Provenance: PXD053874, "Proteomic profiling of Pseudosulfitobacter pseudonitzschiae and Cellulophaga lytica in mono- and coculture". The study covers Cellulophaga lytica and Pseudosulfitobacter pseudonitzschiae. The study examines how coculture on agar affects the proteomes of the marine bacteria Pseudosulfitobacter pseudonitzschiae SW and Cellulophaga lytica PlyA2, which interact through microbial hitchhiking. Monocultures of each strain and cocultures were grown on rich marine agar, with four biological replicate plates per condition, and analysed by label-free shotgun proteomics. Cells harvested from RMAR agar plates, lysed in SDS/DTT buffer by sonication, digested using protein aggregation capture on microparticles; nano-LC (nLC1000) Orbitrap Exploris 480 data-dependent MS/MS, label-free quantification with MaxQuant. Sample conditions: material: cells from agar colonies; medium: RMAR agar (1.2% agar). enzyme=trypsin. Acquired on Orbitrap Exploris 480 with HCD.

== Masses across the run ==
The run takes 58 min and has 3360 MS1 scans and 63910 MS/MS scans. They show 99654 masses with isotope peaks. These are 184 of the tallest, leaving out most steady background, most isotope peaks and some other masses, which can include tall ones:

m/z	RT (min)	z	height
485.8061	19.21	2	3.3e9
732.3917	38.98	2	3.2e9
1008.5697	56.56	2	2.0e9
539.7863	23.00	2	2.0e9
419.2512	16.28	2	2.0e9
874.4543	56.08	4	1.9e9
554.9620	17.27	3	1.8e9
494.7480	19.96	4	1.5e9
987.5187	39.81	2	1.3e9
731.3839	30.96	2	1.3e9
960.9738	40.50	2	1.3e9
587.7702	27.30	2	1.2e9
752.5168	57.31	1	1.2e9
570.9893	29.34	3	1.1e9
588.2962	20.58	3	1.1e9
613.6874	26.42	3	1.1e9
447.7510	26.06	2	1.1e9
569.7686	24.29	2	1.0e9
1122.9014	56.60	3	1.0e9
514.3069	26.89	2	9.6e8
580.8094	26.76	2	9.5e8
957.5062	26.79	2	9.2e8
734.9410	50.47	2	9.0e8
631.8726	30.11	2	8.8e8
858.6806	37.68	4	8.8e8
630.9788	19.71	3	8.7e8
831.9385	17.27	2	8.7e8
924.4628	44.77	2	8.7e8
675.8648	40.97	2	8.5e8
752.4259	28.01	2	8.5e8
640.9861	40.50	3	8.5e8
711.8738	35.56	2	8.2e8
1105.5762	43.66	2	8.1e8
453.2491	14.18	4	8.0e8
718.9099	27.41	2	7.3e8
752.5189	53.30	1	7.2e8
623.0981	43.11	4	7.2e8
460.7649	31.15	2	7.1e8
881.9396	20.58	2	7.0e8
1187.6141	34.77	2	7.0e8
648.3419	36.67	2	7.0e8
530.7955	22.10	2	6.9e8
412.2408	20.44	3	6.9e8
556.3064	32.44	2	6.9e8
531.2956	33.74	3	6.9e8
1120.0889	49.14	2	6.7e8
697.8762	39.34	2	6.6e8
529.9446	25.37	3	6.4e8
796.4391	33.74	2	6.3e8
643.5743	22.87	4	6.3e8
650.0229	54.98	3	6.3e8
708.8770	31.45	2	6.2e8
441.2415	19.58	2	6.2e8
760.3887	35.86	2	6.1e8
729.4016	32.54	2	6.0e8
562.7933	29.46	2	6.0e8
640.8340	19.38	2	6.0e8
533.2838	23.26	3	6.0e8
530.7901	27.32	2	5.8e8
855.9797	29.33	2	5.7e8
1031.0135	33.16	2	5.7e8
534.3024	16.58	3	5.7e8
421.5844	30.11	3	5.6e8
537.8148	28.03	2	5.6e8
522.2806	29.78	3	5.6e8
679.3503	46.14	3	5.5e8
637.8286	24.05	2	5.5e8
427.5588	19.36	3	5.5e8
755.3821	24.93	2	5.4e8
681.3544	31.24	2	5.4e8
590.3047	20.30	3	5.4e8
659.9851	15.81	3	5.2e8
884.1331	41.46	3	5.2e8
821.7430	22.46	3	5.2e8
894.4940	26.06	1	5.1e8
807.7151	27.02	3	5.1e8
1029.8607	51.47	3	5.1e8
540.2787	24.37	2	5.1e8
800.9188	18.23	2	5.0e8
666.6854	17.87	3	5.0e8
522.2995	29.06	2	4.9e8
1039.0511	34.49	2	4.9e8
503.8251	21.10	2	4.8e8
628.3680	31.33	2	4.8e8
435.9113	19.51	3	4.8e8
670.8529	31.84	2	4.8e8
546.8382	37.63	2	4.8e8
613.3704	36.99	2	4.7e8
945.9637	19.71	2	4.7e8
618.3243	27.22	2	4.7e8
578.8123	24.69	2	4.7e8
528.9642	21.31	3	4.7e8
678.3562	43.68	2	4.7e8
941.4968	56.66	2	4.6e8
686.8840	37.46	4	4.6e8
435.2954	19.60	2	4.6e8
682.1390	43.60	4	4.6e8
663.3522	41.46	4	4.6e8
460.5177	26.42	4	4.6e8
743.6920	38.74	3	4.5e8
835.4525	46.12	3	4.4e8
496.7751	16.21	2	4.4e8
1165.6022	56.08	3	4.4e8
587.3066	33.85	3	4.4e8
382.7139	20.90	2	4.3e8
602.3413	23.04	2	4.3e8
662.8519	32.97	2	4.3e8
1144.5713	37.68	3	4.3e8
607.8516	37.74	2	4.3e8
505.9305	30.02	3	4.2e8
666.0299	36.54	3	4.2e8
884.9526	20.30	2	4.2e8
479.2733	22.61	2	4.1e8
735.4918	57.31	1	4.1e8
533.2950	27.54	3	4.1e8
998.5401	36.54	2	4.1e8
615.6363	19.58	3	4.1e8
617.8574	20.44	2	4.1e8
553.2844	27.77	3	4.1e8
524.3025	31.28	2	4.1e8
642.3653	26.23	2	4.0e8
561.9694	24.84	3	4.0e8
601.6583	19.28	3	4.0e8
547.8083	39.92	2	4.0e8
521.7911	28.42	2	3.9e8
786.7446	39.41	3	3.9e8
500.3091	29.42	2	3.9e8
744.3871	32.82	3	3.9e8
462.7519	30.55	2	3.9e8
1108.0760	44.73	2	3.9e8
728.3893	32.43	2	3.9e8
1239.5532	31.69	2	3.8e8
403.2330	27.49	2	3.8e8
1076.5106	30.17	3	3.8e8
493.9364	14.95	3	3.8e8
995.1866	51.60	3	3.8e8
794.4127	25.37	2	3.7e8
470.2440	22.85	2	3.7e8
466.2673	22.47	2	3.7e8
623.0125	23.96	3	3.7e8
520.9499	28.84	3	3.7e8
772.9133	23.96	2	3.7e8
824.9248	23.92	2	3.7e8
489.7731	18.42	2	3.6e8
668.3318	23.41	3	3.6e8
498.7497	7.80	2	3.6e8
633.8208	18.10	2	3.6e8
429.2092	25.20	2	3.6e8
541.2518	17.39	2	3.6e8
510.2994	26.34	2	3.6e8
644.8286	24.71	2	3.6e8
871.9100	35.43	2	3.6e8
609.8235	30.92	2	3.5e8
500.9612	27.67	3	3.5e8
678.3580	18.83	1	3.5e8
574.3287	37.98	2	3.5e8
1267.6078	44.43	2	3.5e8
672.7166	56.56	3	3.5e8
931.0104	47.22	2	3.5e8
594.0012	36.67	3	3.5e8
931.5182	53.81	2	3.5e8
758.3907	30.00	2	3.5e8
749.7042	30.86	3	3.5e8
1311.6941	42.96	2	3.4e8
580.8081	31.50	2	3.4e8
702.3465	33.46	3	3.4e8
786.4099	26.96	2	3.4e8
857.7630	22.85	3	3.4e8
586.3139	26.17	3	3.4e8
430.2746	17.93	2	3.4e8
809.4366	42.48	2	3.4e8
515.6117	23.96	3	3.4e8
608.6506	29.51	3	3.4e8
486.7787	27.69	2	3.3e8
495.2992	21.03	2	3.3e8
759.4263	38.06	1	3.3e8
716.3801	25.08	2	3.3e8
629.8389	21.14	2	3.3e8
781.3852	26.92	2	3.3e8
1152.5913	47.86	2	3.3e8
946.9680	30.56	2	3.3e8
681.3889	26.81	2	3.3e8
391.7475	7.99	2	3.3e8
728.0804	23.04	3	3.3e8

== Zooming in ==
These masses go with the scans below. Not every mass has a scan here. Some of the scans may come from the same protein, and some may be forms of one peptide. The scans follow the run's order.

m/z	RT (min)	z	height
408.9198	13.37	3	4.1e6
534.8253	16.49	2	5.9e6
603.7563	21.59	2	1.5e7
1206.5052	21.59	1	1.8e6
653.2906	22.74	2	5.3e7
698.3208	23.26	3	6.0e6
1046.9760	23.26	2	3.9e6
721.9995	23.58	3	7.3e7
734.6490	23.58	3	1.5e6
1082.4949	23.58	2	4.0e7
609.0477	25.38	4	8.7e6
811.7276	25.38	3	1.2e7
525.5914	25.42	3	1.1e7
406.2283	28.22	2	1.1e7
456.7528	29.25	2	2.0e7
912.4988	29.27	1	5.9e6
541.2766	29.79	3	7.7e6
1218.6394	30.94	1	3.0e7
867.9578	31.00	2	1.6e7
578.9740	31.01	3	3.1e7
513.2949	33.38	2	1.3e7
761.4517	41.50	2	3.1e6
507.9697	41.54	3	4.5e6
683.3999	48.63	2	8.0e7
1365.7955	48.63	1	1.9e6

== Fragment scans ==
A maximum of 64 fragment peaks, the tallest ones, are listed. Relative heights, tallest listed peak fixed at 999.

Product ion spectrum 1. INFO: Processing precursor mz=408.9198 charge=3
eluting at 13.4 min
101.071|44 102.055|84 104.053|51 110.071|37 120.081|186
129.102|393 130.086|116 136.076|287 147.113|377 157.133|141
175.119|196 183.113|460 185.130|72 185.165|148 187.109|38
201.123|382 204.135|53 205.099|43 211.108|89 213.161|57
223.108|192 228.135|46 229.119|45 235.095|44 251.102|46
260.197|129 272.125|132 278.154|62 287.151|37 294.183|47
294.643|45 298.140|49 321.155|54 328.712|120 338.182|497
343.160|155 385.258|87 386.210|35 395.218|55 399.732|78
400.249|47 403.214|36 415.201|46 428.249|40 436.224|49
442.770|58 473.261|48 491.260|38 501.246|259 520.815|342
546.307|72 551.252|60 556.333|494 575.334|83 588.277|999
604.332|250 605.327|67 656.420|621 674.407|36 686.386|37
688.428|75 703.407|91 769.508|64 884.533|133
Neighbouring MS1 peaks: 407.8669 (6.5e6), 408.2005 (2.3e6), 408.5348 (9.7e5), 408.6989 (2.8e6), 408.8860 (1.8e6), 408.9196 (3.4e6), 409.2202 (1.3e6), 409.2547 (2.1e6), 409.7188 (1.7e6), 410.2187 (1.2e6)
Proposed sequence: IAGVDIPKQKR (very high)
Peak assignments:
  101.071 imm(Q)
  157.133 a(2)
  175.119 y(1)
  185.130 b(2)
  228.135 int(AGV)
  272.125 int(GVD)
  328.712 y(5)^2
  343.160 int(AGVD)
  385.258 y(6)^2
  442.770 y(7)^2
  520.815 y(9)^2
  556.333 y(10)^2
  656.420 y(5)
  769.508 y(6)
  884.533 y(7)

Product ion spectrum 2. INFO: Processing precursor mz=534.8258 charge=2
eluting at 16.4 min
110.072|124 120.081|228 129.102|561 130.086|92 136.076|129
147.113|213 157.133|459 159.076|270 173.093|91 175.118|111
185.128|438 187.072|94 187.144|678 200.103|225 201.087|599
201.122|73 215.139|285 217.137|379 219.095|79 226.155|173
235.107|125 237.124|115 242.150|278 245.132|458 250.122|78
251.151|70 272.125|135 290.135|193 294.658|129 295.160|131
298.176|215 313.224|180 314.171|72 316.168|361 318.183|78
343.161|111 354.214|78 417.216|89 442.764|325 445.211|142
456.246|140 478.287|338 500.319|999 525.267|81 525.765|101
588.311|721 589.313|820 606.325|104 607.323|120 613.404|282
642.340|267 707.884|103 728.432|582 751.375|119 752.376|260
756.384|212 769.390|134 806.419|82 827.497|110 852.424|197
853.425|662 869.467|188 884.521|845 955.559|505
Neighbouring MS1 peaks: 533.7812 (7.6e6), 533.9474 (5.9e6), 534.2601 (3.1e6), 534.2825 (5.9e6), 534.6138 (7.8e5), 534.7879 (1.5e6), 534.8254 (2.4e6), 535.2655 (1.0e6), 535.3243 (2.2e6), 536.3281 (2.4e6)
Relative to scan 1, this peptide measures about 156.10 Da lighter. Shared peaks include scan 1's b(2). Moved by the same mass, divided by the ion's charge: scan 1's y(5) to 500.319 (y(4) here), y(6) to 613.404 (y(5) here), y(7) to 728.432 (y(6) here), y(9)^2 to 442.764 (y(8)^2 here), y(10)^2 to 478.287 (y(9)^2 here).
Proposed sequence: IAGVDIPKQK (very high)
Peak assignments:
  129.102 y(1)-18
  130.086 y(1)-17
  147.113 y(1)
  157.133 a(2)
  185.128 b(2)
  242.150 b(3)
  272.125 int(GVD)
  343.161 int(AGVD)
  354.214 int(PKQ)
  442.764 y(8)^2
  456.246 b(5)
  478.287 y(9)^2
  500.319 y(4)
  613.404 y(5)
  728.432 y(6)
  827.497 y(7)
  884.521 y(8)
  955.559 y(9)

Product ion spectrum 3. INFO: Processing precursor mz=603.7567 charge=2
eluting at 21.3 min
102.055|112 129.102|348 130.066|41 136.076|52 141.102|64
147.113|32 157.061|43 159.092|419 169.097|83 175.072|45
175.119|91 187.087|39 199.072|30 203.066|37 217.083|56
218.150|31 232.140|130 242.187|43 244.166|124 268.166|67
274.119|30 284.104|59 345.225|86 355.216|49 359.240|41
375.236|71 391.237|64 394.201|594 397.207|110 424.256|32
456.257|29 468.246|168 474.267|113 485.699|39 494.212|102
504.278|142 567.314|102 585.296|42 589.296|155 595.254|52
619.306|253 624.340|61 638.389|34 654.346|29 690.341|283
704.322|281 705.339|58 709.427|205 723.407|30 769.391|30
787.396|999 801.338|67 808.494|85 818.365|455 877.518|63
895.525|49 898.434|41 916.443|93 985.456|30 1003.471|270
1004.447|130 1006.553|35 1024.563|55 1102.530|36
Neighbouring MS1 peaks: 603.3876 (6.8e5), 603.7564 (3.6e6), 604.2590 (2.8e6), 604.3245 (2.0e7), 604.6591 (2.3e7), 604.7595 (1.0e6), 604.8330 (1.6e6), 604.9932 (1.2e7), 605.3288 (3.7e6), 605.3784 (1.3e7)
Proposed sequence: SDWNDDEIGR (very high)
Peak assignments:
  102.055 imm(E)
  159.092 imm(W)
  175.072 a(2)
  175.119 y(1)
  203.066 b(2)
  232.140 y(2)
  345.225 y(3)
  456.257 y(4)-18
  474.267 y(4)
  494.212 y(8)-17^2
  589.296 y(5)
  704.322 y(6)
  801.338 y(7)-17
  818.365 y(7)
  1004.447 y(8)

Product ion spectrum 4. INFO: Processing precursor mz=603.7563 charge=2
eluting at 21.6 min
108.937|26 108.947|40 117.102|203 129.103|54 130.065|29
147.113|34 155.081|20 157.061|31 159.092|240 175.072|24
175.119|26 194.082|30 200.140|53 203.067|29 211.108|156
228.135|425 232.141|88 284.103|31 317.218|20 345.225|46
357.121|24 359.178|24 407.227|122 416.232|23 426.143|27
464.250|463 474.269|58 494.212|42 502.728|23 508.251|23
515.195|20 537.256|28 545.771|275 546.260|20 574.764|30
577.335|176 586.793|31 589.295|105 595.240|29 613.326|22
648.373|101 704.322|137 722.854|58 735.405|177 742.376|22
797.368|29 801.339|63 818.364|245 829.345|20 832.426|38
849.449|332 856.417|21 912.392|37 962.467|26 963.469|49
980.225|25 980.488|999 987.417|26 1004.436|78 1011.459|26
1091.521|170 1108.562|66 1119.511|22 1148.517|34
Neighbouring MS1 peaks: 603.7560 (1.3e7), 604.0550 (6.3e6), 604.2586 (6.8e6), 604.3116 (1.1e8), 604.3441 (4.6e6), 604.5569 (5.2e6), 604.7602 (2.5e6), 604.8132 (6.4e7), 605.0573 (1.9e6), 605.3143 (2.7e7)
Same precursor as scan 3 and at about the same time. The peaks in common include scan 3's y(1), y(2), y(3), y(4), y(5), y(6), y(7) and y(8).
Proposed sequence: SDWNDDEIGR (very high)
Peak assignments:
  159.092 imm(W)
  175.072 a(2)
  175.119 y(1)
  203.067 b(2)
  232.141 y(2)
  345.225 y(3)
  474.269 y(4)
  494.212 y(8)-17^2
  502.728 y(8)^2
  589.295 y(5)
  595.240 precursor-17^2
  704.322 y(6)
  801.339 y(7)-17
  818.364 y(7)
  987.417 y(8)-17
  1004.436 y(8)

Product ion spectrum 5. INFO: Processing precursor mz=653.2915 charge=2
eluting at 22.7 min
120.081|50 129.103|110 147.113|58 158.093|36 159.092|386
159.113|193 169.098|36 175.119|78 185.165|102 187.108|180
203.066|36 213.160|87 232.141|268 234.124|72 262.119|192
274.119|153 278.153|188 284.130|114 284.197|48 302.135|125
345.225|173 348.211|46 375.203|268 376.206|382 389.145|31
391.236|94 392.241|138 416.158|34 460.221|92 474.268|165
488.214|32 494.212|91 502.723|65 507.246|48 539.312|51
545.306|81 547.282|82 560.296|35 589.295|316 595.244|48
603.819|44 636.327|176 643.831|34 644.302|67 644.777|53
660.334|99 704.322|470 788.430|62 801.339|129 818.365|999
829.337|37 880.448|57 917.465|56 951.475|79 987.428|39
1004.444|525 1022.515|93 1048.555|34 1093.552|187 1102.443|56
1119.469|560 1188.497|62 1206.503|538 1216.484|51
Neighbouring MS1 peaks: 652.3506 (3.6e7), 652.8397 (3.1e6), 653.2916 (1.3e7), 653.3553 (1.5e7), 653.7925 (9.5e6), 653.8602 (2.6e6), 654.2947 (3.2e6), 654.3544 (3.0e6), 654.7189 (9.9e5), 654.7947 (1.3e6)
Against scan 3, this peptide measures about 99.07 Da heavier. The peaks in common include scan 3's y(1), y(2), y(3), y(4), y(5), y(6), y(7) and y(8). Moved by the same mass: scan 3's b(2) to 302.135 (b(3) here).
Proposed sequence: VSDWNDDEIGR (very high)
Peak assignments:
  158.093 y(1)-17
  159.092 imm(W)
  159.113 a(2)
  169.098 b(2)-18
  175.119 y(1)
  187.108 b(2)
  203.066 int(SD)
  232.141 y(2)
  302.135 b(3)
  345.225 y(3)
  389.145 int(SDW)
  416.158 int(DWN)
  460.221 a(4)
  474.268 y(4)
  488.214 b(4)
  494.212 y(8)-17^2
  502.723 y(8)^2
  589.295 y(5)
  595.244 y(10)-17^2
  644.777 precursor-17^2
  704.322 y(6)
  801.339 y(7)-17
  818.365 y(7)
  1004.444 y(8)
  1102.443 y(9)-17
  1119.469 y(9)
  1188.497 y(10)-18
  1206.503 y(10)

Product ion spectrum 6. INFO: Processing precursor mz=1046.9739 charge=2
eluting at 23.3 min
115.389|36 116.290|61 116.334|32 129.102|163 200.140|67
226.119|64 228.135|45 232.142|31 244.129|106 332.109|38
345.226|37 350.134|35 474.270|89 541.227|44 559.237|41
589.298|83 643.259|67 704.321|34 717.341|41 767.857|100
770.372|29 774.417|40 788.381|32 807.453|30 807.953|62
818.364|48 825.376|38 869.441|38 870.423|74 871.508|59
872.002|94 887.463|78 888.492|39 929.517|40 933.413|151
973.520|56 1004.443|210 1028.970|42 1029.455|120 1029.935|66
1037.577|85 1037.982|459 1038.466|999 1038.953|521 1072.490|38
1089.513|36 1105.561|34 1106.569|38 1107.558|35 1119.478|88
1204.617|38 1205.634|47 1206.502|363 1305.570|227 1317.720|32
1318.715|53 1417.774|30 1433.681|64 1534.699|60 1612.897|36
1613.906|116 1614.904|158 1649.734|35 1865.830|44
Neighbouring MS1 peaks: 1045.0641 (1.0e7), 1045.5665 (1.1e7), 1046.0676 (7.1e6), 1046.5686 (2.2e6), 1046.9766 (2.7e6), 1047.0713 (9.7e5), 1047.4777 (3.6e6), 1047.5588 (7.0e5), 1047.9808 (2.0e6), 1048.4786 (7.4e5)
Against scan 5, the neutral mass is about 787.36 Da heavier. Recurring here: that scan's y(3), y(4), y(5), y(6), y(7), y(8), y(9) and y(10). Moved by the same mass: that scan's b(3) to 1089.513 (b(10) here).
Proposed sequence: QVSEDTKVSDWNDDEIGR (very high)
Peak assignments:
  200.140 a(2)
  228.135 b(2)
  232.142 y(2)
  332.109 int(SED)
  345.226 y(3)
  474.270 y(4)
  541.227 b(5)-18
  559.237 b(5)
  589.298 y(5)
  643.259 b(6)-17
  704.321 y(6)
  717.341 y(12)^2
  767.857 y(13)^2
  770.372 b(7)-18
  788.381 b(7)
  818.364 y(7)
  825.376 y(14)^2
  869.441 b(8)-18
  870.423 b(8)-17
  887.463 b(8)
  933.413 y(16)^2
  1004.443 y(8)
  1037.982 precursor-18^2
  1038.466 precursor-17^2
  1072.490 b(10)-17
  1089.513 b(10)
  1119.478 y(9)
  1206.502 y(10)
  1305.570 y(11)
  1433.681 y(12)
  1534.699 y(13)
  1649.734 y(14)
  1865.830 y(16)

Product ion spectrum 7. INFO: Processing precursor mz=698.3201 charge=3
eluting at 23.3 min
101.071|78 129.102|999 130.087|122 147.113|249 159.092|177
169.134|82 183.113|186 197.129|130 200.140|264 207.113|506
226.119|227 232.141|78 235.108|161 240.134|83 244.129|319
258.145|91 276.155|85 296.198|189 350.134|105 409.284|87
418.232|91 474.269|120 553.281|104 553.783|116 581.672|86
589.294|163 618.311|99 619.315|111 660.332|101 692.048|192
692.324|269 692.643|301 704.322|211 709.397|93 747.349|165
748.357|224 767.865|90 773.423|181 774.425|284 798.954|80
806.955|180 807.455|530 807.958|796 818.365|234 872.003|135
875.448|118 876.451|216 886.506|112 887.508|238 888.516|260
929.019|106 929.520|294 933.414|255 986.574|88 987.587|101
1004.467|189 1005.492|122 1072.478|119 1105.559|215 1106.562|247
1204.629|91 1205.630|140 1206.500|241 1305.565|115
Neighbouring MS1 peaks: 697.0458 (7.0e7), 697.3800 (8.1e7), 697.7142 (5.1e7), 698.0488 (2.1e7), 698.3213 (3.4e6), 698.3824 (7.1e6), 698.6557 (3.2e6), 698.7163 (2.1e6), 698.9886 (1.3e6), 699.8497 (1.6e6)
The same neutral mass as scan 6, in a different charge state and at about the same time. Shared peaks include that scan's y(4), y(5), y(6), y(7), y(10), y(11), y(13)^2 and y(16)^2.
Proposed sequence: QVSEDTKVSDWNDDEIGR (very high)
Peak assignments:
  101.071 a(1)
  159.092 imm(W)
  200.140 a(2)
  232.141 y(2)
  474.269 y(4)
  589.294 y(5)
  692.324 precursor-18^3
  692.643 precursor-17^3
  704.322 y(6)
  767.865 y(13)^2
  818.365 y(7)
  933.414 y(16)^2
  1072.478 b(10)-17
  1206.500 y(10)
  1305.565 y(11)

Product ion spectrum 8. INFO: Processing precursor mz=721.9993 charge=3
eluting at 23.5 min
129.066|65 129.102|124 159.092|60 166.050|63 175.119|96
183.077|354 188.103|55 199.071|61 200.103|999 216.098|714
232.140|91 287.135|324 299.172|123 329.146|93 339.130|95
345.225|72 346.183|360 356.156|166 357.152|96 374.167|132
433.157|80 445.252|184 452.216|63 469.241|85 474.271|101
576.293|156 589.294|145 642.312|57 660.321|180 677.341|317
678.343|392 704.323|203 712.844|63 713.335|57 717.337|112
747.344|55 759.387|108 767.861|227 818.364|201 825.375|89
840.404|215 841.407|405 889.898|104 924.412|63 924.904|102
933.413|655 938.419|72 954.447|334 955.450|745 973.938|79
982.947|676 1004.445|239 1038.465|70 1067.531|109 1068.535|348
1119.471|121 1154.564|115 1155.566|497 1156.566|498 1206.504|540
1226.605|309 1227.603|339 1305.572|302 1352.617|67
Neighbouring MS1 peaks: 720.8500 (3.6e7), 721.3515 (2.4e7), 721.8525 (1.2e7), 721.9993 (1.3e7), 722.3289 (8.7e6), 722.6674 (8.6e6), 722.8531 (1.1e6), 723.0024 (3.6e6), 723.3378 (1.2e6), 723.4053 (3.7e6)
Relative to scan 7, the neutral mass is about 71.04 Da heavier. The peaks in common include scan 7's y(4), y(5), y(6), y(7), y(10), y(11), y(13)^2 and y(16)^2.
Proposed sequence: AQVSEDTKVSDWNDDEIGR (very high)
Peak assignments:
  159.092 imm(W)
  175.119 y(1)
  183.077 b(2)-17
  200.103 b(2)
  232.140 y(2)
  299.172 b(3)
  345.225 y(3)
  433.157 int(SEDT)
  474.271 y(4)
  589.294 y(5)
  704.323 y(6)
  717.337 y(12)^2
  767.861 y(13)^2
  818.364 y(7)
  825.375 y(14)^2
  841.407 b(8)-18
  889.898 y(15)^2
  924.412 y(16)-18^2
  924.904 y(16)-17^2
  933.413 y(16)^2
  973.938 y(17)-18^2
  982.947 y(17)^2
  1004.445 y(8)
  1038.465 y(18)-17^2
  1119.471 y(9)
  1206.504 y(10)
  1305.572 y(11)
Likely interfering peptide: TNASLNYTMVGNR (2+, m/z 720.85): b(2) 216.098, b(3) 287.135, y(3) 346.183, b(4) 374.167, y(4) 445.252, y(5) 576.293, y(6) 677.341, y(7) 840.404, y(8) 954.447, y(9) 1067.531, y(10) 1154.564

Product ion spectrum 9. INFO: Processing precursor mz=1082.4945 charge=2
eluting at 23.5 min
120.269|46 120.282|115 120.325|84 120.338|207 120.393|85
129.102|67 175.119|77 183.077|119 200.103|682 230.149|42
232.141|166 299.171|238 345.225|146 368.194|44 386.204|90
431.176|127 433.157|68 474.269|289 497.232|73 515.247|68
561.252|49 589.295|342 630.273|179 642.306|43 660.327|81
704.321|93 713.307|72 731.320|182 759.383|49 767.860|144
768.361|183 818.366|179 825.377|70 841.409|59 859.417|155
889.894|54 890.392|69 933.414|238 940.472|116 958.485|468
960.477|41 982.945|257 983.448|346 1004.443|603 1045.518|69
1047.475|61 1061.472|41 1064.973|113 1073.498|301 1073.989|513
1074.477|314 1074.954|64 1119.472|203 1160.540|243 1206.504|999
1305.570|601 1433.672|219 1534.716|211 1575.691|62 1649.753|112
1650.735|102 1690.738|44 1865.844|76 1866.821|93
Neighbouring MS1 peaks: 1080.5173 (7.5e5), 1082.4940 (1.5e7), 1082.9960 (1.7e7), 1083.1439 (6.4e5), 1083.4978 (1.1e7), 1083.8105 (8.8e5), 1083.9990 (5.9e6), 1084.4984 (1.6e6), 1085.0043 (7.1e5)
Same neutral mass as scan 8, at another charge and at about the same time. The peaks in common include that scan's y(9), y(10), y(11), y(13)^2, y(14)^2, y(15)^2, y(16)^2 and y(17)^2.
Proposed sequence: AQVSEDTKVSDWNDDEIGR (very high)
Peak assignments:
  175.119 y(1)
  183.077 b(2)-17
  200.103 b(2)
  230.149 int(TK)
  232.141 y(2)
  299.171 b(3)
  345.225 y(3)
  368.194 b(4)-18
  386.204 b(4)
  431.176 int(VSED)
  433.157 int(SEDT)
  474.269 y(4)
  497.232 b(5)-18
  515.247 b(5)
  589.295 y(5)
  630.273 b(6)
  704.321 y(6)
  713.307 b(7)-18
  731.320 b(7)
  767.860 y(13)^2
  768.361 y(13)^2+i
  818.366 y(7)
  825.377 y(14)^2
  841.409 b(8)-18
  859.417 b(8)
  889.894 y(15)^2
  890.392 y(15)^2+i
  933.414 y(16)^2
  940.472 b(9)-18
  958.485 b(9)
  982.945 y(17)^2
  983.448 y(17)^2+i
  1004.443 y(8)
  1045.518 b(10)
  1073.498 precursor-18^2
  1073.989 precursor-17^2
  1119.472 y(9)
  1160.540 b(11)
  1206.504 y(10)
  1305.570 y(11)
  1433.672 y(12)
  1534.716 y(13)
  1575.691 b(14)
  1649.753 y(14)

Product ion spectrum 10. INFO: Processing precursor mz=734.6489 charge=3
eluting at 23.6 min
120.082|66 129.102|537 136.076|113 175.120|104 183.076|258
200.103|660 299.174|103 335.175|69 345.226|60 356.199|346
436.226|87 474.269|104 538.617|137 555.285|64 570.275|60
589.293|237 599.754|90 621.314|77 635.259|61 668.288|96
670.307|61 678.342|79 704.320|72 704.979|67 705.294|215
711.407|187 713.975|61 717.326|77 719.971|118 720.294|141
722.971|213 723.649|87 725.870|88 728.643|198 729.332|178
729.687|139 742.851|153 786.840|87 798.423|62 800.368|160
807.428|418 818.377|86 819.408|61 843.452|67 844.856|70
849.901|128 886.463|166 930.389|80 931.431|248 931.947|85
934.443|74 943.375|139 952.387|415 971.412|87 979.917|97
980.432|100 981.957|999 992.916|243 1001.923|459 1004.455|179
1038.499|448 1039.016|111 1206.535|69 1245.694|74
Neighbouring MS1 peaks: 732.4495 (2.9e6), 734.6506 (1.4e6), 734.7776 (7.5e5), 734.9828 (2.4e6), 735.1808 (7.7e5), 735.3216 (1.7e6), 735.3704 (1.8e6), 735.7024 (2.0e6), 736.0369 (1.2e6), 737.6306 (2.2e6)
Against scan 8, this peptide measures about 37.95 Da heavier. Recurring here: scan 8's b(3), y(1), y(3), y(4), y(5), y(6), y(7) and y(8). Moved by the same mass, divided by the ion's charge: scan 8's y(13)^2 to 786.840, y(16)^2 to 952.387, y(17)^2 to 1001.923.
Proposed sequence: AQVSEDTKVSDWNDDEIGR + a calcium ion in place of two protons (+37.947 Da) (site open) (high)
Peak assignments:
  175.120 y(1)
  183.076 b(2)-17
  200.103 b(2)
  299.174 b(3)
  345.226 y(3)
  474.269 y(4)
  589.293 y(5)
  599.754 b(11)^2
  635.259 y(16)^3
  668.288 y(17)^3
  704.320 y(6)
  728.643 precursor-18^3
  786.840 y(13)^2
  800.368 y(7)-18
  818.377 y(7)
  943.375 y(16)-18^2
  952.387 y(16)^2
  992.916 y(17)-18^2
  1001.923 y(17)^2
  1004.455 y(8)

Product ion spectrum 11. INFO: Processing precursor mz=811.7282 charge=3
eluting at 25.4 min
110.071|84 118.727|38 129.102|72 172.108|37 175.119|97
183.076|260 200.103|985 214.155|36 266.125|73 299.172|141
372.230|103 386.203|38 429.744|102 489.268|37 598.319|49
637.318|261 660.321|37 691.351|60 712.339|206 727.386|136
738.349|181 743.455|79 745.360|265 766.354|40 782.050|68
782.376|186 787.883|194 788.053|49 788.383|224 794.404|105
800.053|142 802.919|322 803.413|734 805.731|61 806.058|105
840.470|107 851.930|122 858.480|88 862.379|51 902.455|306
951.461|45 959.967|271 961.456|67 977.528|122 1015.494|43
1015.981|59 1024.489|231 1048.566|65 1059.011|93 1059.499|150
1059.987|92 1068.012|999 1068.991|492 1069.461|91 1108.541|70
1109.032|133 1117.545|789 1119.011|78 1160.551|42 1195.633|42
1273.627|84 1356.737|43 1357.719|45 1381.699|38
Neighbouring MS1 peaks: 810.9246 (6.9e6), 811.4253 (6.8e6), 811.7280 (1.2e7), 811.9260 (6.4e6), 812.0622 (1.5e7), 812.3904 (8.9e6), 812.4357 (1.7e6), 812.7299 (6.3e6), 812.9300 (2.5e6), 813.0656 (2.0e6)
Relative to scan 8, this peptide measures about 269.19 Da heavier. Shared peaks include that scan's b(2), b(3) and y(1). Moved by the same mass, divided by the ion's charge: that scan's y(4) to 743.455 (y(6) here), y(5) to 858.480 (y(7) here), y(8) to 1273.627 (y(10) here), y(12)^2 to 851.930 (y(14)^2 here), y(13)^2 to 902.455 (y(15)^2 here).
Proposed sequence: AQVSEDTKVSDWNDDEIGRIR (very high)
Peak assignments:
  172.108 a(2)
  175.119 y(1)
  183.076 b(2)-17
  200.103 b(2)
  299.172 b(3)
  372.230 y(6)^2
  386.203 b(4)
  429.744 y(7)^2
  637.318 y(10)^2
  712.339 y(18)^3
  738.349 y(12)^2
  743.455 y(6)
  745.360 y(19)^3
  787.883 y(13)^2
  788.053 y(20)^3
  788.383 y(13)^2+i
  805.731 precursor-18^3
  806.058 precursor-17^3
  840.470 y(7)-18
  851.930 y(14)^2
  858.480 y(7)
  902.455 y(15)^2
  951.461 y(16)-17^2
  959.967 y(16)^2
  1015.981 y(17)-17^2
  1024.489 y(17)^2
  1059.499 y(18)-17^2
  1068.012 y(18)^2
  1108.541 y(19)-18^2
  1109.032 y(19)-17^2
  1117.545 y(19)^2
  1160.551 b(11)
  1273.627 y(10)

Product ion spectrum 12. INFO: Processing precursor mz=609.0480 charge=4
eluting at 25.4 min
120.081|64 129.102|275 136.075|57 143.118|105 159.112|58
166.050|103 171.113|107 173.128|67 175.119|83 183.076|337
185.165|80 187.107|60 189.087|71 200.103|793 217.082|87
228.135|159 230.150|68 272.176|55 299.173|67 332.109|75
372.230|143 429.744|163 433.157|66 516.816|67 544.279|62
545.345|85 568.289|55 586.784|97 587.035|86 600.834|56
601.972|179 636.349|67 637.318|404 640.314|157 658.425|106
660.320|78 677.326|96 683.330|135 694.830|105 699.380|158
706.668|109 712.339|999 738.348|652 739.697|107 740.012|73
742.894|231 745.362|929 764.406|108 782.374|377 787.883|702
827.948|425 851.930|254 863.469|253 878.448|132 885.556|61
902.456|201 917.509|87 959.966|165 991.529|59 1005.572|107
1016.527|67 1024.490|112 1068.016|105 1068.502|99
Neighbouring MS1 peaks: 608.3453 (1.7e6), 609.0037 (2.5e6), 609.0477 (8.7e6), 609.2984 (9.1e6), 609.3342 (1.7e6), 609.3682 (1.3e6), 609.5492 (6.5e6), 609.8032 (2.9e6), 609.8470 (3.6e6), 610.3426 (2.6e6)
Same neutral mass as scan 11, in a different charge state and at about the same time. Recurring here: that scan's y(12)^2, y(13)^2, y(14)^2, y(15)^2, y(16)^2, y(17)^2, y(18)^3 and y(19)^3.
Proposed sequence: AQVSEDTKVSDWNDDEIGRIR (very high)
Peak assignments:
  143.118 int(IG-28)
  159.112 int(VS-28)
  171.113 int(IG)
  175.119 y(1)
  183.076 b(2)-17
  187.107 int(VS)
  189.087 int(SE-28)
  200.103 b(2)
  217.082 int(SE)
  228.135 int(QV)
  230.150 int(TK)
  299.173 b(3)
  332.109 int(SED)
  372.230 y(6)^2
  429.744 y(7)^2
  433.157 int(SEDT)
  544.279 y(9)^2
  568.289 y(14)^3
  601.972 y(15)^3
  637.318 y(10)^2
  640.314 y(16)^3
  683.330 y(17)^3
  694.830 y(11)^2
  712.339 y(18)^3
  738.348 y(12)^2
  745.362 y(19)^3
  787.883 y(13)^2
  851.930 y(14)^2
  902.456 y(15)^2
  959.966 y(16)^2
  1024.490 y(17)^2

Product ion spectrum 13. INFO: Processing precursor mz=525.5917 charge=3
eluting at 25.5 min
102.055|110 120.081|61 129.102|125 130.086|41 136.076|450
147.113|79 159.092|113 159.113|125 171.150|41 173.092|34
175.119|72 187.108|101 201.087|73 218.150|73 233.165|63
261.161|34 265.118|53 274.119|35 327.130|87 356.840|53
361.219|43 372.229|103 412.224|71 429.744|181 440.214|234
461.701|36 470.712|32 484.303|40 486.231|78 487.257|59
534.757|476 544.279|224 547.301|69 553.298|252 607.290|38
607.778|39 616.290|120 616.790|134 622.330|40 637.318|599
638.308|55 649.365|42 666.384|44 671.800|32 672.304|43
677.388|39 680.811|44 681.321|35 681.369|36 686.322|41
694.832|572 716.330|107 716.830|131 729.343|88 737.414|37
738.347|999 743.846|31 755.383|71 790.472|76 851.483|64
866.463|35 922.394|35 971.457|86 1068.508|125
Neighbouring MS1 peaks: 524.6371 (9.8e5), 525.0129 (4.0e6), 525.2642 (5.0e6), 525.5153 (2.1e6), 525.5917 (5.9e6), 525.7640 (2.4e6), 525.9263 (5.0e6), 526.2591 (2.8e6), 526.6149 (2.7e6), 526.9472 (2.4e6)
Against scan 5, this peptide measures about 269.18 Da heavier. Shared peaks include scan 5's b(2) and y(1). Moved by the same mass, divided by the ion's charge: scan 5's y(8)^2 to 637.318 (y(10)^2 here).
Proposed sequence: VSDWNDDEIGRIR (very high)
Peak assignments:
  102.055 imm(E)
  159.092 imm(W)
  159.113 a(2)
  175.119 y(1)
  187.108 b(2)
  372.229 y(6)^2
  429.744 y(7)^2
  484.303 y(4)-17
  487.257 y(8)^2
  544.279 y(9)^2
  637.318 y(10)^2
  686.322 y(11)-17^2
  694.832 y(11)^2
  729.343 y(12)-18^2
  738.347 y(12)^2

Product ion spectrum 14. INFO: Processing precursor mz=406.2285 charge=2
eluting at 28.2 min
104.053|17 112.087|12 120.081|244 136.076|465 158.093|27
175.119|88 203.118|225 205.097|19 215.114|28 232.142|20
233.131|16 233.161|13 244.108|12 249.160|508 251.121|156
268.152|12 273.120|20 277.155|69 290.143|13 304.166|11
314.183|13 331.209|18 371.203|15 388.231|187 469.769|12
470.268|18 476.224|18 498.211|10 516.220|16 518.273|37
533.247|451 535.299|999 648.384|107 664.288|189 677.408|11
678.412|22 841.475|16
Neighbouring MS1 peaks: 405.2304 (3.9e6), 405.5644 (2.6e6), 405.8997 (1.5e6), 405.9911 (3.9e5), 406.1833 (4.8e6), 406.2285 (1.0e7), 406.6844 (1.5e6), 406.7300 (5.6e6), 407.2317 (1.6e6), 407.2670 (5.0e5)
Proposed sequence: YIFGVGR (very high)
Peak assignments:
  112.087 imm(R-17)
  120.081 imm(F)
  136.076 imm(Y)
  158.093 y(1)-17
  175.119 y(1)
  205.097 int(FG)
  215.114 y(2)-17
  232.142 y(2)
  249.160 a(2)
  268.152 y(5)^2
  277.155 b(2)
  304.166 int(FGV)
  314.183 y(3)-17
  331.209 y(3)
  371.203 y(4)-17
  388.231 y(4)
  518.273 y(5)-17
  535.299 y(5)
  648.384 y(6)

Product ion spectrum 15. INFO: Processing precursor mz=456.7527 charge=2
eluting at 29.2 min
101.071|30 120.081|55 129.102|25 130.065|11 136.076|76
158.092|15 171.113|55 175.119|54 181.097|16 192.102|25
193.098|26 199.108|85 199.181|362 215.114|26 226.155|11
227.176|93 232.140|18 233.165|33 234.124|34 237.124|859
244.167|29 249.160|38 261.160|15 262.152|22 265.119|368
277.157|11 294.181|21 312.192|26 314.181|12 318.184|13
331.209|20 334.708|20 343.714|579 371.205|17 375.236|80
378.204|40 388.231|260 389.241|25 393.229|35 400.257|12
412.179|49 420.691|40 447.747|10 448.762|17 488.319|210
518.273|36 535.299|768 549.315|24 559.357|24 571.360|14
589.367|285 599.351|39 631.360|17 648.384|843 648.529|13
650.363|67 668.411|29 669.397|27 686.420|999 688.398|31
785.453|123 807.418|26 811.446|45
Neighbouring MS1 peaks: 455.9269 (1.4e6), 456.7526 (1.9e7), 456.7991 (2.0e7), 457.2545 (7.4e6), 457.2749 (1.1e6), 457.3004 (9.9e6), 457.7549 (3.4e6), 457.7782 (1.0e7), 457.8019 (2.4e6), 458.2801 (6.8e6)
Against scan 14, this peptide measures about 101.05 Da heavier. Recurring here: scan 14's y(1), y(2), y(3), y(4), y(5) and y(6). Shifted by that mass: that scan's b(2) to 378.204 (b(3) here).
Proposed sequence: TYIFGVGR (very high)
Peak assignments:
  120.081 imm(F)
  136.076 imm(Y)
  158.092 y(1)-17
  175.119 y(1)
  215.114 y(2)-17
  232.140 y(2)
  233.165 int(IF-28)
  237.124 a(2)
  249.160 int(YI-28)
  261.160 int(IF)
  265.119 b(2)
  277.157 int(YI)
  314.181 y(3)-17
  318.184 int(IFG)
  331.209 y(3)
  371.205 y(4)-17
  378.204 b(3)
  388.231 y(4)
  447.747 precursor-18^2
  518.273 y(5)-17
  535.299 y(5)
  631.360 y(6)-17
  648.384 y(6)
  811.446 y(7)

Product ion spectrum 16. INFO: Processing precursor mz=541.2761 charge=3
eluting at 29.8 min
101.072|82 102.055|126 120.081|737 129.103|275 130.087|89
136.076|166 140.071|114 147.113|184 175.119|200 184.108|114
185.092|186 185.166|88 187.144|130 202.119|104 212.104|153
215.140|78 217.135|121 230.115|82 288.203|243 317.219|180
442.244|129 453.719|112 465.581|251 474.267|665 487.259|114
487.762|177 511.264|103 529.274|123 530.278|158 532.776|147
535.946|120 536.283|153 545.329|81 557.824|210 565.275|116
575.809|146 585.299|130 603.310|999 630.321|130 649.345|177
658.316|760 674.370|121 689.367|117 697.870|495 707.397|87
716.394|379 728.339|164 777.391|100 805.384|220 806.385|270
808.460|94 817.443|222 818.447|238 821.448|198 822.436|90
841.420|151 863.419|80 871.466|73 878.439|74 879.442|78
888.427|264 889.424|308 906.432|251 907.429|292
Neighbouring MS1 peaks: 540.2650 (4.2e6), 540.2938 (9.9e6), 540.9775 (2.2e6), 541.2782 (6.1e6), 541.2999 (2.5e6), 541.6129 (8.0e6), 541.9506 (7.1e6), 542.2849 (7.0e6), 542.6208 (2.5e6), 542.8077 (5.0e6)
Proposed sequence: RDAVSEFTIEGELR (high)
Peak assignments:
  102.055 imm(E)
  120.081 imm(F)
  175.119 y(1)
  187.144 int(TI-28)
  215.140 int(TI)
  288.203 y(2)
  442.244 b(4)
  453.719 b(8)^2
  474.267 y(4)
  511.264 b(5)-18
  529.274 b(5)
  585.299 y(5)-18
  603.310 y(5)
  630.321 a(6)
  658.316 b(6)
  716.394 y(6)
  777.391 a(7)
  805.384 b(7)
  817.443 y(7)
  878.439 a(8)
  879.442 a(8)+i
  888.427 b(8)-18
  906.432 b(8)

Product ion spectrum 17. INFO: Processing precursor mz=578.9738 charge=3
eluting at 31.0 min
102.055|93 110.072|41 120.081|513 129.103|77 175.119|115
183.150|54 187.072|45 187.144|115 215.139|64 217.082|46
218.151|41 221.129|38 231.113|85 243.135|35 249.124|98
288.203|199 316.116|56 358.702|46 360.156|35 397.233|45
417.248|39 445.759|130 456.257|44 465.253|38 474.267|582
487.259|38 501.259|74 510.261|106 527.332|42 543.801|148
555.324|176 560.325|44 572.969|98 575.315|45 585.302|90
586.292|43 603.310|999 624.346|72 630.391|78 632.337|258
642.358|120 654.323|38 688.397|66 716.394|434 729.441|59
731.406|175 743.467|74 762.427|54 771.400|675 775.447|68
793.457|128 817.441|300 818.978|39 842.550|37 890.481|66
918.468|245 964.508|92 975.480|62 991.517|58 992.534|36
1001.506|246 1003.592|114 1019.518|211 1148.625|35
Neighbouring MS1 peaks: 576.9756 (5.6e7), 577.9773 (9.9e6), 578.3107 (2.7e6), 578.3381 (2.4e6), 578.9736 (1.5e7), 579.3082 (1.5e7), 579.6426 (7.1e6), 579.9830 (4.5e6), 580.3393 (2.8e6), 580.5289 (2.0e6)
Relative to scan 16, this peptide measures about 113.09 Da heavier. The peaks in common include that scan's y(1), y(2), y(4), y(5), y(6) and y(7). Shifted by that mass: that scan's b(4) to 555.324 (b(5) here), b(5) to 642.358 (b(6) here), b(6) to 771.400 (b(7) here), b(7) to 918.468 (b(8) here), b(8) to 1019.518 (b(9) here).
Proposed sequence: IRDAVSEFTIEGELR (very high)
Peak assignments:
  102.055 imm(E)
  120.081 imm(F)
  175.119 y(1)
  187.072 int(DA)
  187.144 int(TI-28)
  215.139 int(TI)
  217.082 int(SE)
  221.129 int(FT-28)
  231.113 int(FT-18)
  243.135 int(IE)
  249.124 int(FT)
  288.203 y(2)
  316.116 int(EGE)
  358.702 y(6)^2
  417.248 y(3)
  456.257 b(4)
  474.267 y(4)
  501.259 b(9)-18^2
  510.261 b(9)^2
  527.332 a(5)
  555.324 b(5)
  572.969 precursor-18^3
  585.302 y(5)-18
  603.310 y(5)
  624.346 b(6)-18
  642.358 b(6)
  716.394 y(6)
  771.400 b(7)
  817.441 y(7)
  918.468 b(8)
  964.508 y(8)
  991.517 a(9)
  1001.506 b(9)-18
  1019.518 b(9)

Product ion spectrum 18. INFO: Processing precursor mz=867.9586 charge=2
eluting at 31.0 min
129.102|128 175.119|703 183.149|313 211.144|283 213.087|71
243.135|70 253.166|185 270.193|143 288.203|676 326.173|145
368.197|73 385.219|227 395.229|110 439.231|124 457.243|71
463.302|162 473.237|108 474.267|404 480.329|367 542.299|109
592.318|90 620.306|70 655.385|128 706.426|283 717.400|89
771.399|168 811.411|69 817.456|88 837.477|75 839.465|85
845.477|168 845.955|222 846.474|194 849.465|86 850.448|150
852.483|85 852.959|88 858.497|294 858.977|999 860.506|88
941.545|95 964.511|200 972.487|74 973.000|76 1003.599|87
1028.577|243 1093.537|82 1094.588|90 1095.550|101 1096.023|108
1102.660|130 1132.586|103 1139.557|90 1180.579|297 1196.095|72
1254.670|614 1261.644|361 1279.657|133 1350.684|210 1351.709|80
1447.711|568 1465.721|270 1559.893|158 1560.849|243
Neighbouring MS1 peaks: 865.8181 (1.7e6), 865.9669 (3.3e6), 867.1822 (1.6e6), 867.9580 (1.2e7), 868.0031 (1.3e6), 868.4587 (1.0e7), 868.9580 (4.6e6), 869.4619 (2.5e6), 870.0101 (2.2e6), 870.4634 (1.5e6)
Same neutral mass as scan 17, at another charge and at about the same time. Recurring here: scan 17's b(7), y(1), y(2), y(4) and y(8).
Proposed sequence: IRDAVSEFTIEGELR (very high)
Peak assignments:
  175.119 y(1)
  243.135 int(IE)
  253.166 b(2)-17
  270.193 b(2)
  288.203 y(2)
  368.197 b(3)-17
  385.219 b(3)
  439.231 b(4)-17
  457.243 y(4)-17
  474.267 y(4)
  771.399 b(7)
  811.411 y(14)^2
  964.511 y(8)
  1093.537 y(9)
  1132.586 b(10)
  1180.579 y(10)
  1261.644 b(11)
  1279.657 y(11)
  1350.684 y(12)
  1447.711 b(13)
  1465.721 y(13)

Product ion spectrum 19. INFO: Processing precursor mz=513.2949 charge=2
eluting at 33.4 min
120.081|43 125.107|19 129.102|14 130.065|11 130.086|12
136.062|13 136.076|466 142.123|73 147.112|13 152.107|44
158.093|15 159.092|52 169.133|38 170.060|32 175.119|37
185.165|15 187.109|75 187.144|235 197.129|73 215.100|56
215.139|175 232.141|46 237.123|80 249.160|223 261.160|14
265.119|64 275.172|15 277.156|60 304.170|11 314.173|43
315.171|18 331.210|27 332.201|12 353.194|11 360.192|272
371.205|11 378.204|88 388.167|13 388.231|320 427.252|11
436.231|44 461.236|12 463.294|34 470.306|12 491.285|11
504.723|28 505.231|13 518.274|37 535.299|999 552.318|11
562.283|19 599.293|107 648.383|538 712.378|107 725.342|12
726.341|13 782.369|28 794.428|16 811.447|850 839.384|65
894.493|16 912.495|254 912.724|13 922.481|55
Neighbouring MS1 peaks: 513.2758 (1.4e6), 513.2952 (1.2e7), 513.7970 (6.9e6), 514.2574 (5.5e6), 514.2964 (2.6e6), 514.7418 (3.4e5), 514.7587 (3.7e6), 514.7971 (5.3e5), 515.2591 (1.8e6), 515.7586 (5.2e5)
Compared with scan 15, the neutral mass is about 113.08 Da heavier. Shared peaks include scan 15's y(1), y(2), y(3), y(4), y(5), y(6) and y(7). Shifted by that mass: that scan's b(2) to 378.204 (b(3) here), b(3) to 491.285 (b(4) here).
Proposed sequence: LTYIFGVGR (very high)
Peak assignments:
  120.081 imm(F)
  136.076 imm(Y)
  158.093 y(1)-17
  175.119 y(1)
  187.144 a(2)
  197.129 b(2)-18
  215.139 b(2)
  232.141 y(2)
  237.123 int(TY-28)
  249.160 int(YI-28)
  261.160 int(IF)
  265.119 int(TY)
  277.156 int(YI)
  331.210 y(3)
  360.192 b(3)-18
  371.205 y(4)-17
  378.204 b(3)
  388.231 y(4)
  463.294 a(4)
  491.285 b(4)
  518.274 y(5)-17
  535.299 y(5)
  648.383 y(6)
  794.428 y(7)-17
  811.447 y(7)
  894.493 y(8)-18
  912.495 y(8)

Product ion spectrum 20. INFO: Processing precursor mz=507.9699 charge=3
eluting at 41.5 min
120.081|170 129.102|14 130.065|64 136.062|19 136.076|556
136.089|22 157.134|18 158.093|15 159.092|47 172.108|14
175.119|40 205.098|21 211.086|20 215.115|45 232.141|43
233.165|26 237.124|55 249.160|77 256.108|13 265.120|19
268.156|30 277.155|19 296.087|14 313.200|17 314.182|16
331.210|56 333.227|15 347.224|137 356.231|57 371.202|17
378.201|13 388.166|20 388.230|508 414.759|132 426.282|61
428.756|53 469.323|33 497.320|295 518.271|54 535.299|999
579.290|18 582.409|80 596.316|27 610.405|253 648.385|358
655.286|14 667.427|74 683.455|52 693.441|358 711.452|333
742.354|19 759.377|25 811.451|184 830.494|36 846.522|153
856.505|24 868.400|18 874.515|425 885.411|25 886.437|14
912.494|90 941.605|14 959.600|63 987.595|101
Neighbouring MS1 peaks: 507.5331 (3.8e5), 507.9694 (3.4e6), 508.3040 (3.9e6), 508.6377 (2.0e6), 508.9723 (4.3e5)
Compared with scan 19, this peptide measures about 496.31 Da heavier. Shared peaks include that scan's y(1), y(2), y(3), y(4), y(5), y(6), y(7) and y(8). Moved by the same mass: scan 19's b(2) to 711.452 (b(7) here), b(3) to 874.515 (b(8) here), b(4) to 987.595 (b(9) here).
Proposed sequence: RGVIALTYIFGVGR (very high)
Peak assignments:
  120.081 imm(F)
  136.076 imm(Y)
  158.093 y(1)-17
  175.119 y(1)
  205.098 int(FG)
  215.115 y(2)-17
  232.141 y(2)
  237.124 int(TY-28)
  249.160 b(5)^2
  265.120 int(TY)
  268.156 y(5)^2
  277.155 int(YI)
  313.200 b(3)
  314.182 y(3)-17
  331.210 y(3)
  347.224 b(7)-18^2
  356.231 b(7)^2
  371.202 y(4)-17
  378.201 int(LTY)
  388.230 y(4)
  426.282 b(4)
  428.756 b(8)-18^2
  469.323 a(5)
  497.320 b(5)
  518.271 y(5)-17
  535.299 y(5)
  582.409 a(6)
  610.405 b(6)
  648.385 y(6)
  683.455 a(7)
  693.441 b(7)-18
  711.452 b(7)
  811.451 y(7)
  846.522 a(8)
  856.505 b(8)-18
  874.515 b(8)
  912.494 y(8)
  959.600 a(9)
  987.595 b(9)

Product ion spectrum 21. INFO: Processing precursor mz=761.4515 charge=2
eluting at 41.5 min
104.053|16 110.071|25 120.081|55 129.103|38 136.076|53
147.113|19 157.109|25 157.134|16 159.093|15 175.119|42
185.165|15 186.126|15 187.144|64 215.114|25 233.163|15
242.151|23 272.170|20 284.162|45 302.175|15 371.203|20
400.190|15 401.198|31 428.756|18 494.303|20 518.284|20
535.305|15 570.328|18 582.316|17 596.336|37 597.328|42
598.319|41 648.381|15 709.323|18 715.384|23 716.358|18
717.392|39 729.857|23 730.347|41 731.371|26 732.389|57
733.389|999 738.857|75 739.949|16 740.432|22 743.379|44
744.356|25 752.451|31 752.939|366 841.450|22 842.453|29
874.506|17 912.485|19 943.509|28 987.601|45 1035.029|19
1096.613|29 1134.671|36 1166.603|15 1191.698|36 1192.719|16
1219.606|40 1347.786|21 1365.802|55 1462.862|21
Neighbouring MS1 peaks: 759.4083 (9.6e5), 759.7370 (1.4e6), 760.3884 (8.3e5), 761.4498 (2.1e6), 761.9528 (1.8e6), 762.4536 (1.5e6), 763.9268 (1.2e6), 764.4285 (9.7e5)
Same neutral mass as scan 20, in a different charge state and at about the same time. Recurring here: that scan's b(8), b(9), y(1), y(5), y(6) and y(8).
Proposed sequence: RGVIALTYIFGVGR (very high)
Peak assignments:
  120.081 imm(F)
  136.076 imm(Y)
  157.109 y(1)-18
  175.119 y(1)
  215.114 y(2)-17
  371.203 y(4)-17
  428.756 b(8)-18^2
  494.303 b(9)^2
  535.305 y(5)
  648.381 y(6)
  752.451 precursor-18^2
  752.939 precursor-17^2
  874.506 b(8)
  912.485 y(8)
  987.601 b(9)
  1096.613 y(10)
  1134.671 b(10)
  1191.698 b(11)
  1347.786 b(13)
  1365.802 y(13)

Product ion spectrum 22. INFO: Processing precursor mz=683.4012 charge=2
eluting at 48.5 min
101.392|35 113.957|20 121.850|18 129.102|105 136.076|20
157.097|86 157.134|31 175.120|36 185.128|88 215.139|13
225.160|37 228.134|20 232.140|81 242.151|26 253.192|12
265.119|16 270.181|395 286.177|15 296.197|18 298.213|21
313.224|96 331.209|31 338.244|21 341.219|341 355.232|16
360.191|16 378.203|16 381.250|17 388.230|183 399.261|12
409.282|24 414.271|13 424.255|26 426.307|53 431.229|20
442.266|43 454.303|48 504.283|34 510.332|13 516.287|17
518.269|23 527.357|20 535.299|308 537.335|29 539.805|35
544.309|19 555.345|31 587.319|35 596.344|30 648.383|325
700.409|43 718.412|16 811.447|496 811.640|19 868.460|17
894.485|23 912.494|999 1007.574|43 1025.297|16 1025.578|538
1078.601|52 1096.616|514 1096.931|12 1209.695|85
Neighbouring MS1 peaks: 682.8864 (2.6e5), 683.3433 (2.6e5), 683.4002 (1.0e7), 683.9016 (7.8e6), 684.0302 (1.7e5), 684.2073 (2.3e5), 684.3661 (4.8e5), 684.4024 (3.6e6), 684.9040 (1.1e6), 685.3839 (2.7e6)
Compared with scan 20, the neutral mass is about 156.10 Da lighter. Recurring here: that scan's y(1), y(2), y(3), y(4), y(5), y(6), y(7) and y(8). Moved by the same mass: scan 20's b(3) to 157.097 (b(2) here), b(4) to 270.181 (b(3) here), b(5) to 341.219 (b(4) here), b(6) to 454.303 (b(5) here), b(7) to 555.345 (b(6) here).
Proposed sequence: GVIALTYIFGVGR (very high)
Peak assignments:
  129.102 a(2)
  136.076 imm(Y)
  157.097 b(2)
  157.134 int(IA-28)
  175.120 y(1)
  185.128 int(IA)
  215.139 int(LT)
  232.140 y(2)
  265.119 int(TY)
  270.181 b(3)
  286.177 int(ALT)
  298.213 int(IAL)
  313.224 a(4)
  331.209 y(3)
  341.219 b(4)
  360.191 int(LTY-18)
  378.203 int(LTY)
  388.230 y(4)
  399.261 int(IALT)
  426.307 a(5)
  454.303 b(5)
  504.283 y(9)-18^2
  518.269 y(5)-17
  527.357 a(6)
  535.299 y(5)
  537.335 b(6)-18
  539.805 y(10)-18^2
  555.345 b(6)
  596.344 y(11)-18^2
  648.383 y(6)
  700.409 b(7)-18
  718.412 b(7)
  811.447 y(7)
  894.485 y(8)-18
  912.494 y(8)
  1007.574 y(9)-18
  1025.578 y(9)
  1078.601 y(10)-18
  1096.616 y(10)
  1209.695 y(11)

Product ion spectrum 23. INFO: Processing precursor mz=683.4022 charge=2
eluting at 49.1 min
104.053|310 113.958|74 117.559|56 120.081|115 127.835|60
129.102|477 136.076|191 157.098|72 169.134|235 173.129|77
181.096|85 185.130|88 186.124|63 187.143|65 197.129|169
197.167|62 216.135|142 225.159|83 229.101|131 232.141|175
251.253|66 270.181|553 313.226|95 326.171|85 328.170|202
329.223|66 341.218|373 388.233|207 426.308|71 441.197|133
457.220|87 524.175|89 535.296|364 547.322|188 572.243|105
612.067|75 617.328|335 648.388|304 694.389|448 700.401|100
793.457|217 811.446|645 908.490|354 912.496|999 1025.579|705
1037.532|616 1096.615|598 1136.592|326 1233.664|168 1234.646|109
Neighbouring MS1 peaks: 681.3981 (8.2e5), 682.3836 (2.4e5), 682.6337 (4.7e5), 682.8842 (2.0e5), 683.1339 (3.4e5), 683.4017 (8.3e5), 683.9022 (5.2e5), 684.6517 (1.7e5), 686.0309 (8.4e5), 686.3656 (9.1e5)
The same precursor as scan 22. Recurring here: scan 22's y(2), y(4), y(5), y(6), y(7), y(8), y(9) and y(10).
Proposed sequence: GVIALTYIFGVGR (very high)
Peak assignments:
  120.081 imm(F)
  129.102 a(2)
  136.076 imm(Y)
  157.098 b(2)
  185.130 int(IA)
  232.141 y(2)
  270.181 b(3)
  313.226 a(4)
  341.218 b(4)
  388.233 y(4)
  535.296 y(5)
  648.388 y(6)
  700.401 b(7)-18
  811.446 y(7)
  912.496 y(8)
  1025.579 y(9)
  1096.615 y(10)

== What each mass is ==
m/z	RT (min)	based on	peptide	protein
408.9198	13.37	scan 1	IAGVDIPKQKR	rpsM
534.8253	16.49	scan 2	IAGVDIPKQK	rpsM
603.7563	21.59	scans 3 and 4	SDWNDDEIGR	rpsM
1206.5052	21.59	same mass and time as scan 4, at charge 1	SDWNDDEIGR	rpsM
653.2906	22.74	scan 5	VSDWNDDEIGR	rpsM
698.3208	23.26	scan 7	QVSEDTKVSDWNDDEIGR	rpsM
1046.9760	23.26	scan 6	QVSEDTKVSDWNDDEIGR	rpsM
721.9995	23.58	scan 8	AQVSEDTKVSDWNDDEIGR	rpsM
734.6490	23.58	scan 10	AQVSEDTKVSDWNDDEIGR + a calcium ion in place of two protons (+37.947 Da) (site open)	rpsM
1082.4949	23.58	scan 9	AQVSEDTKVSDWNDDEIGR	rpsM
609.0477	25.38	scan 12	AQVSEDTKVSDWNDDEIGRIR	rpsM
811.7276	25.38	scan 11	AQVSEDTKVSDWNDDEIGRIR	rpsM
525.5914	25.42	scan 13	VSDWNDDEIGRIR	rpsM
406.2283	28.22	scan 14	YIFGVGR	rpsM
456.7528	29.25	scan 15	TYIFGVGR	rpsM
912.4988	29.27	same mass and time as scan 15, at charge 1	TYIFGVGR	rpsM
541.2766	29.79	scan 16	RDAVSEFTIEGELR	rpsM
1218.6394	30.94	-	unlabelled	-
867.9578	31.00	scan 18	IRDAVSEFTIEGELR	rpsM
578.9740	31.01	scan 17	IRDAVSEFTIEGELR	rpsM
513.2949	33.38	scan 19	LTYIFGVGR	rpsM
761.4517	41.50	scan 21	RGVIALTYIFGVGR	rpsM
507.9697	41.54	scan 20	RGVIALTYIFGVGR	rpsM
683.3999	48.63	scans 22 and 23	GVIALTYIFGVGR	rpsM
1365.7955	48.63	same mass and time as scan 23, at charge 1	GVIALTYIFGVGR	rpsM

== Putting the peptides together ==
- Scans 1, 2, 3, 4, 5, 6, 7, 8, 9, 10, 11, 12, 13, 14, 15, 16, 17, 18, 19, 20, 21, 22 and 23: 15 peptides of Small ribosomal subunit protein uS13 (rpsM, F0RF15). These scans cover residues 4-27 and 37-70 of its 124 residues.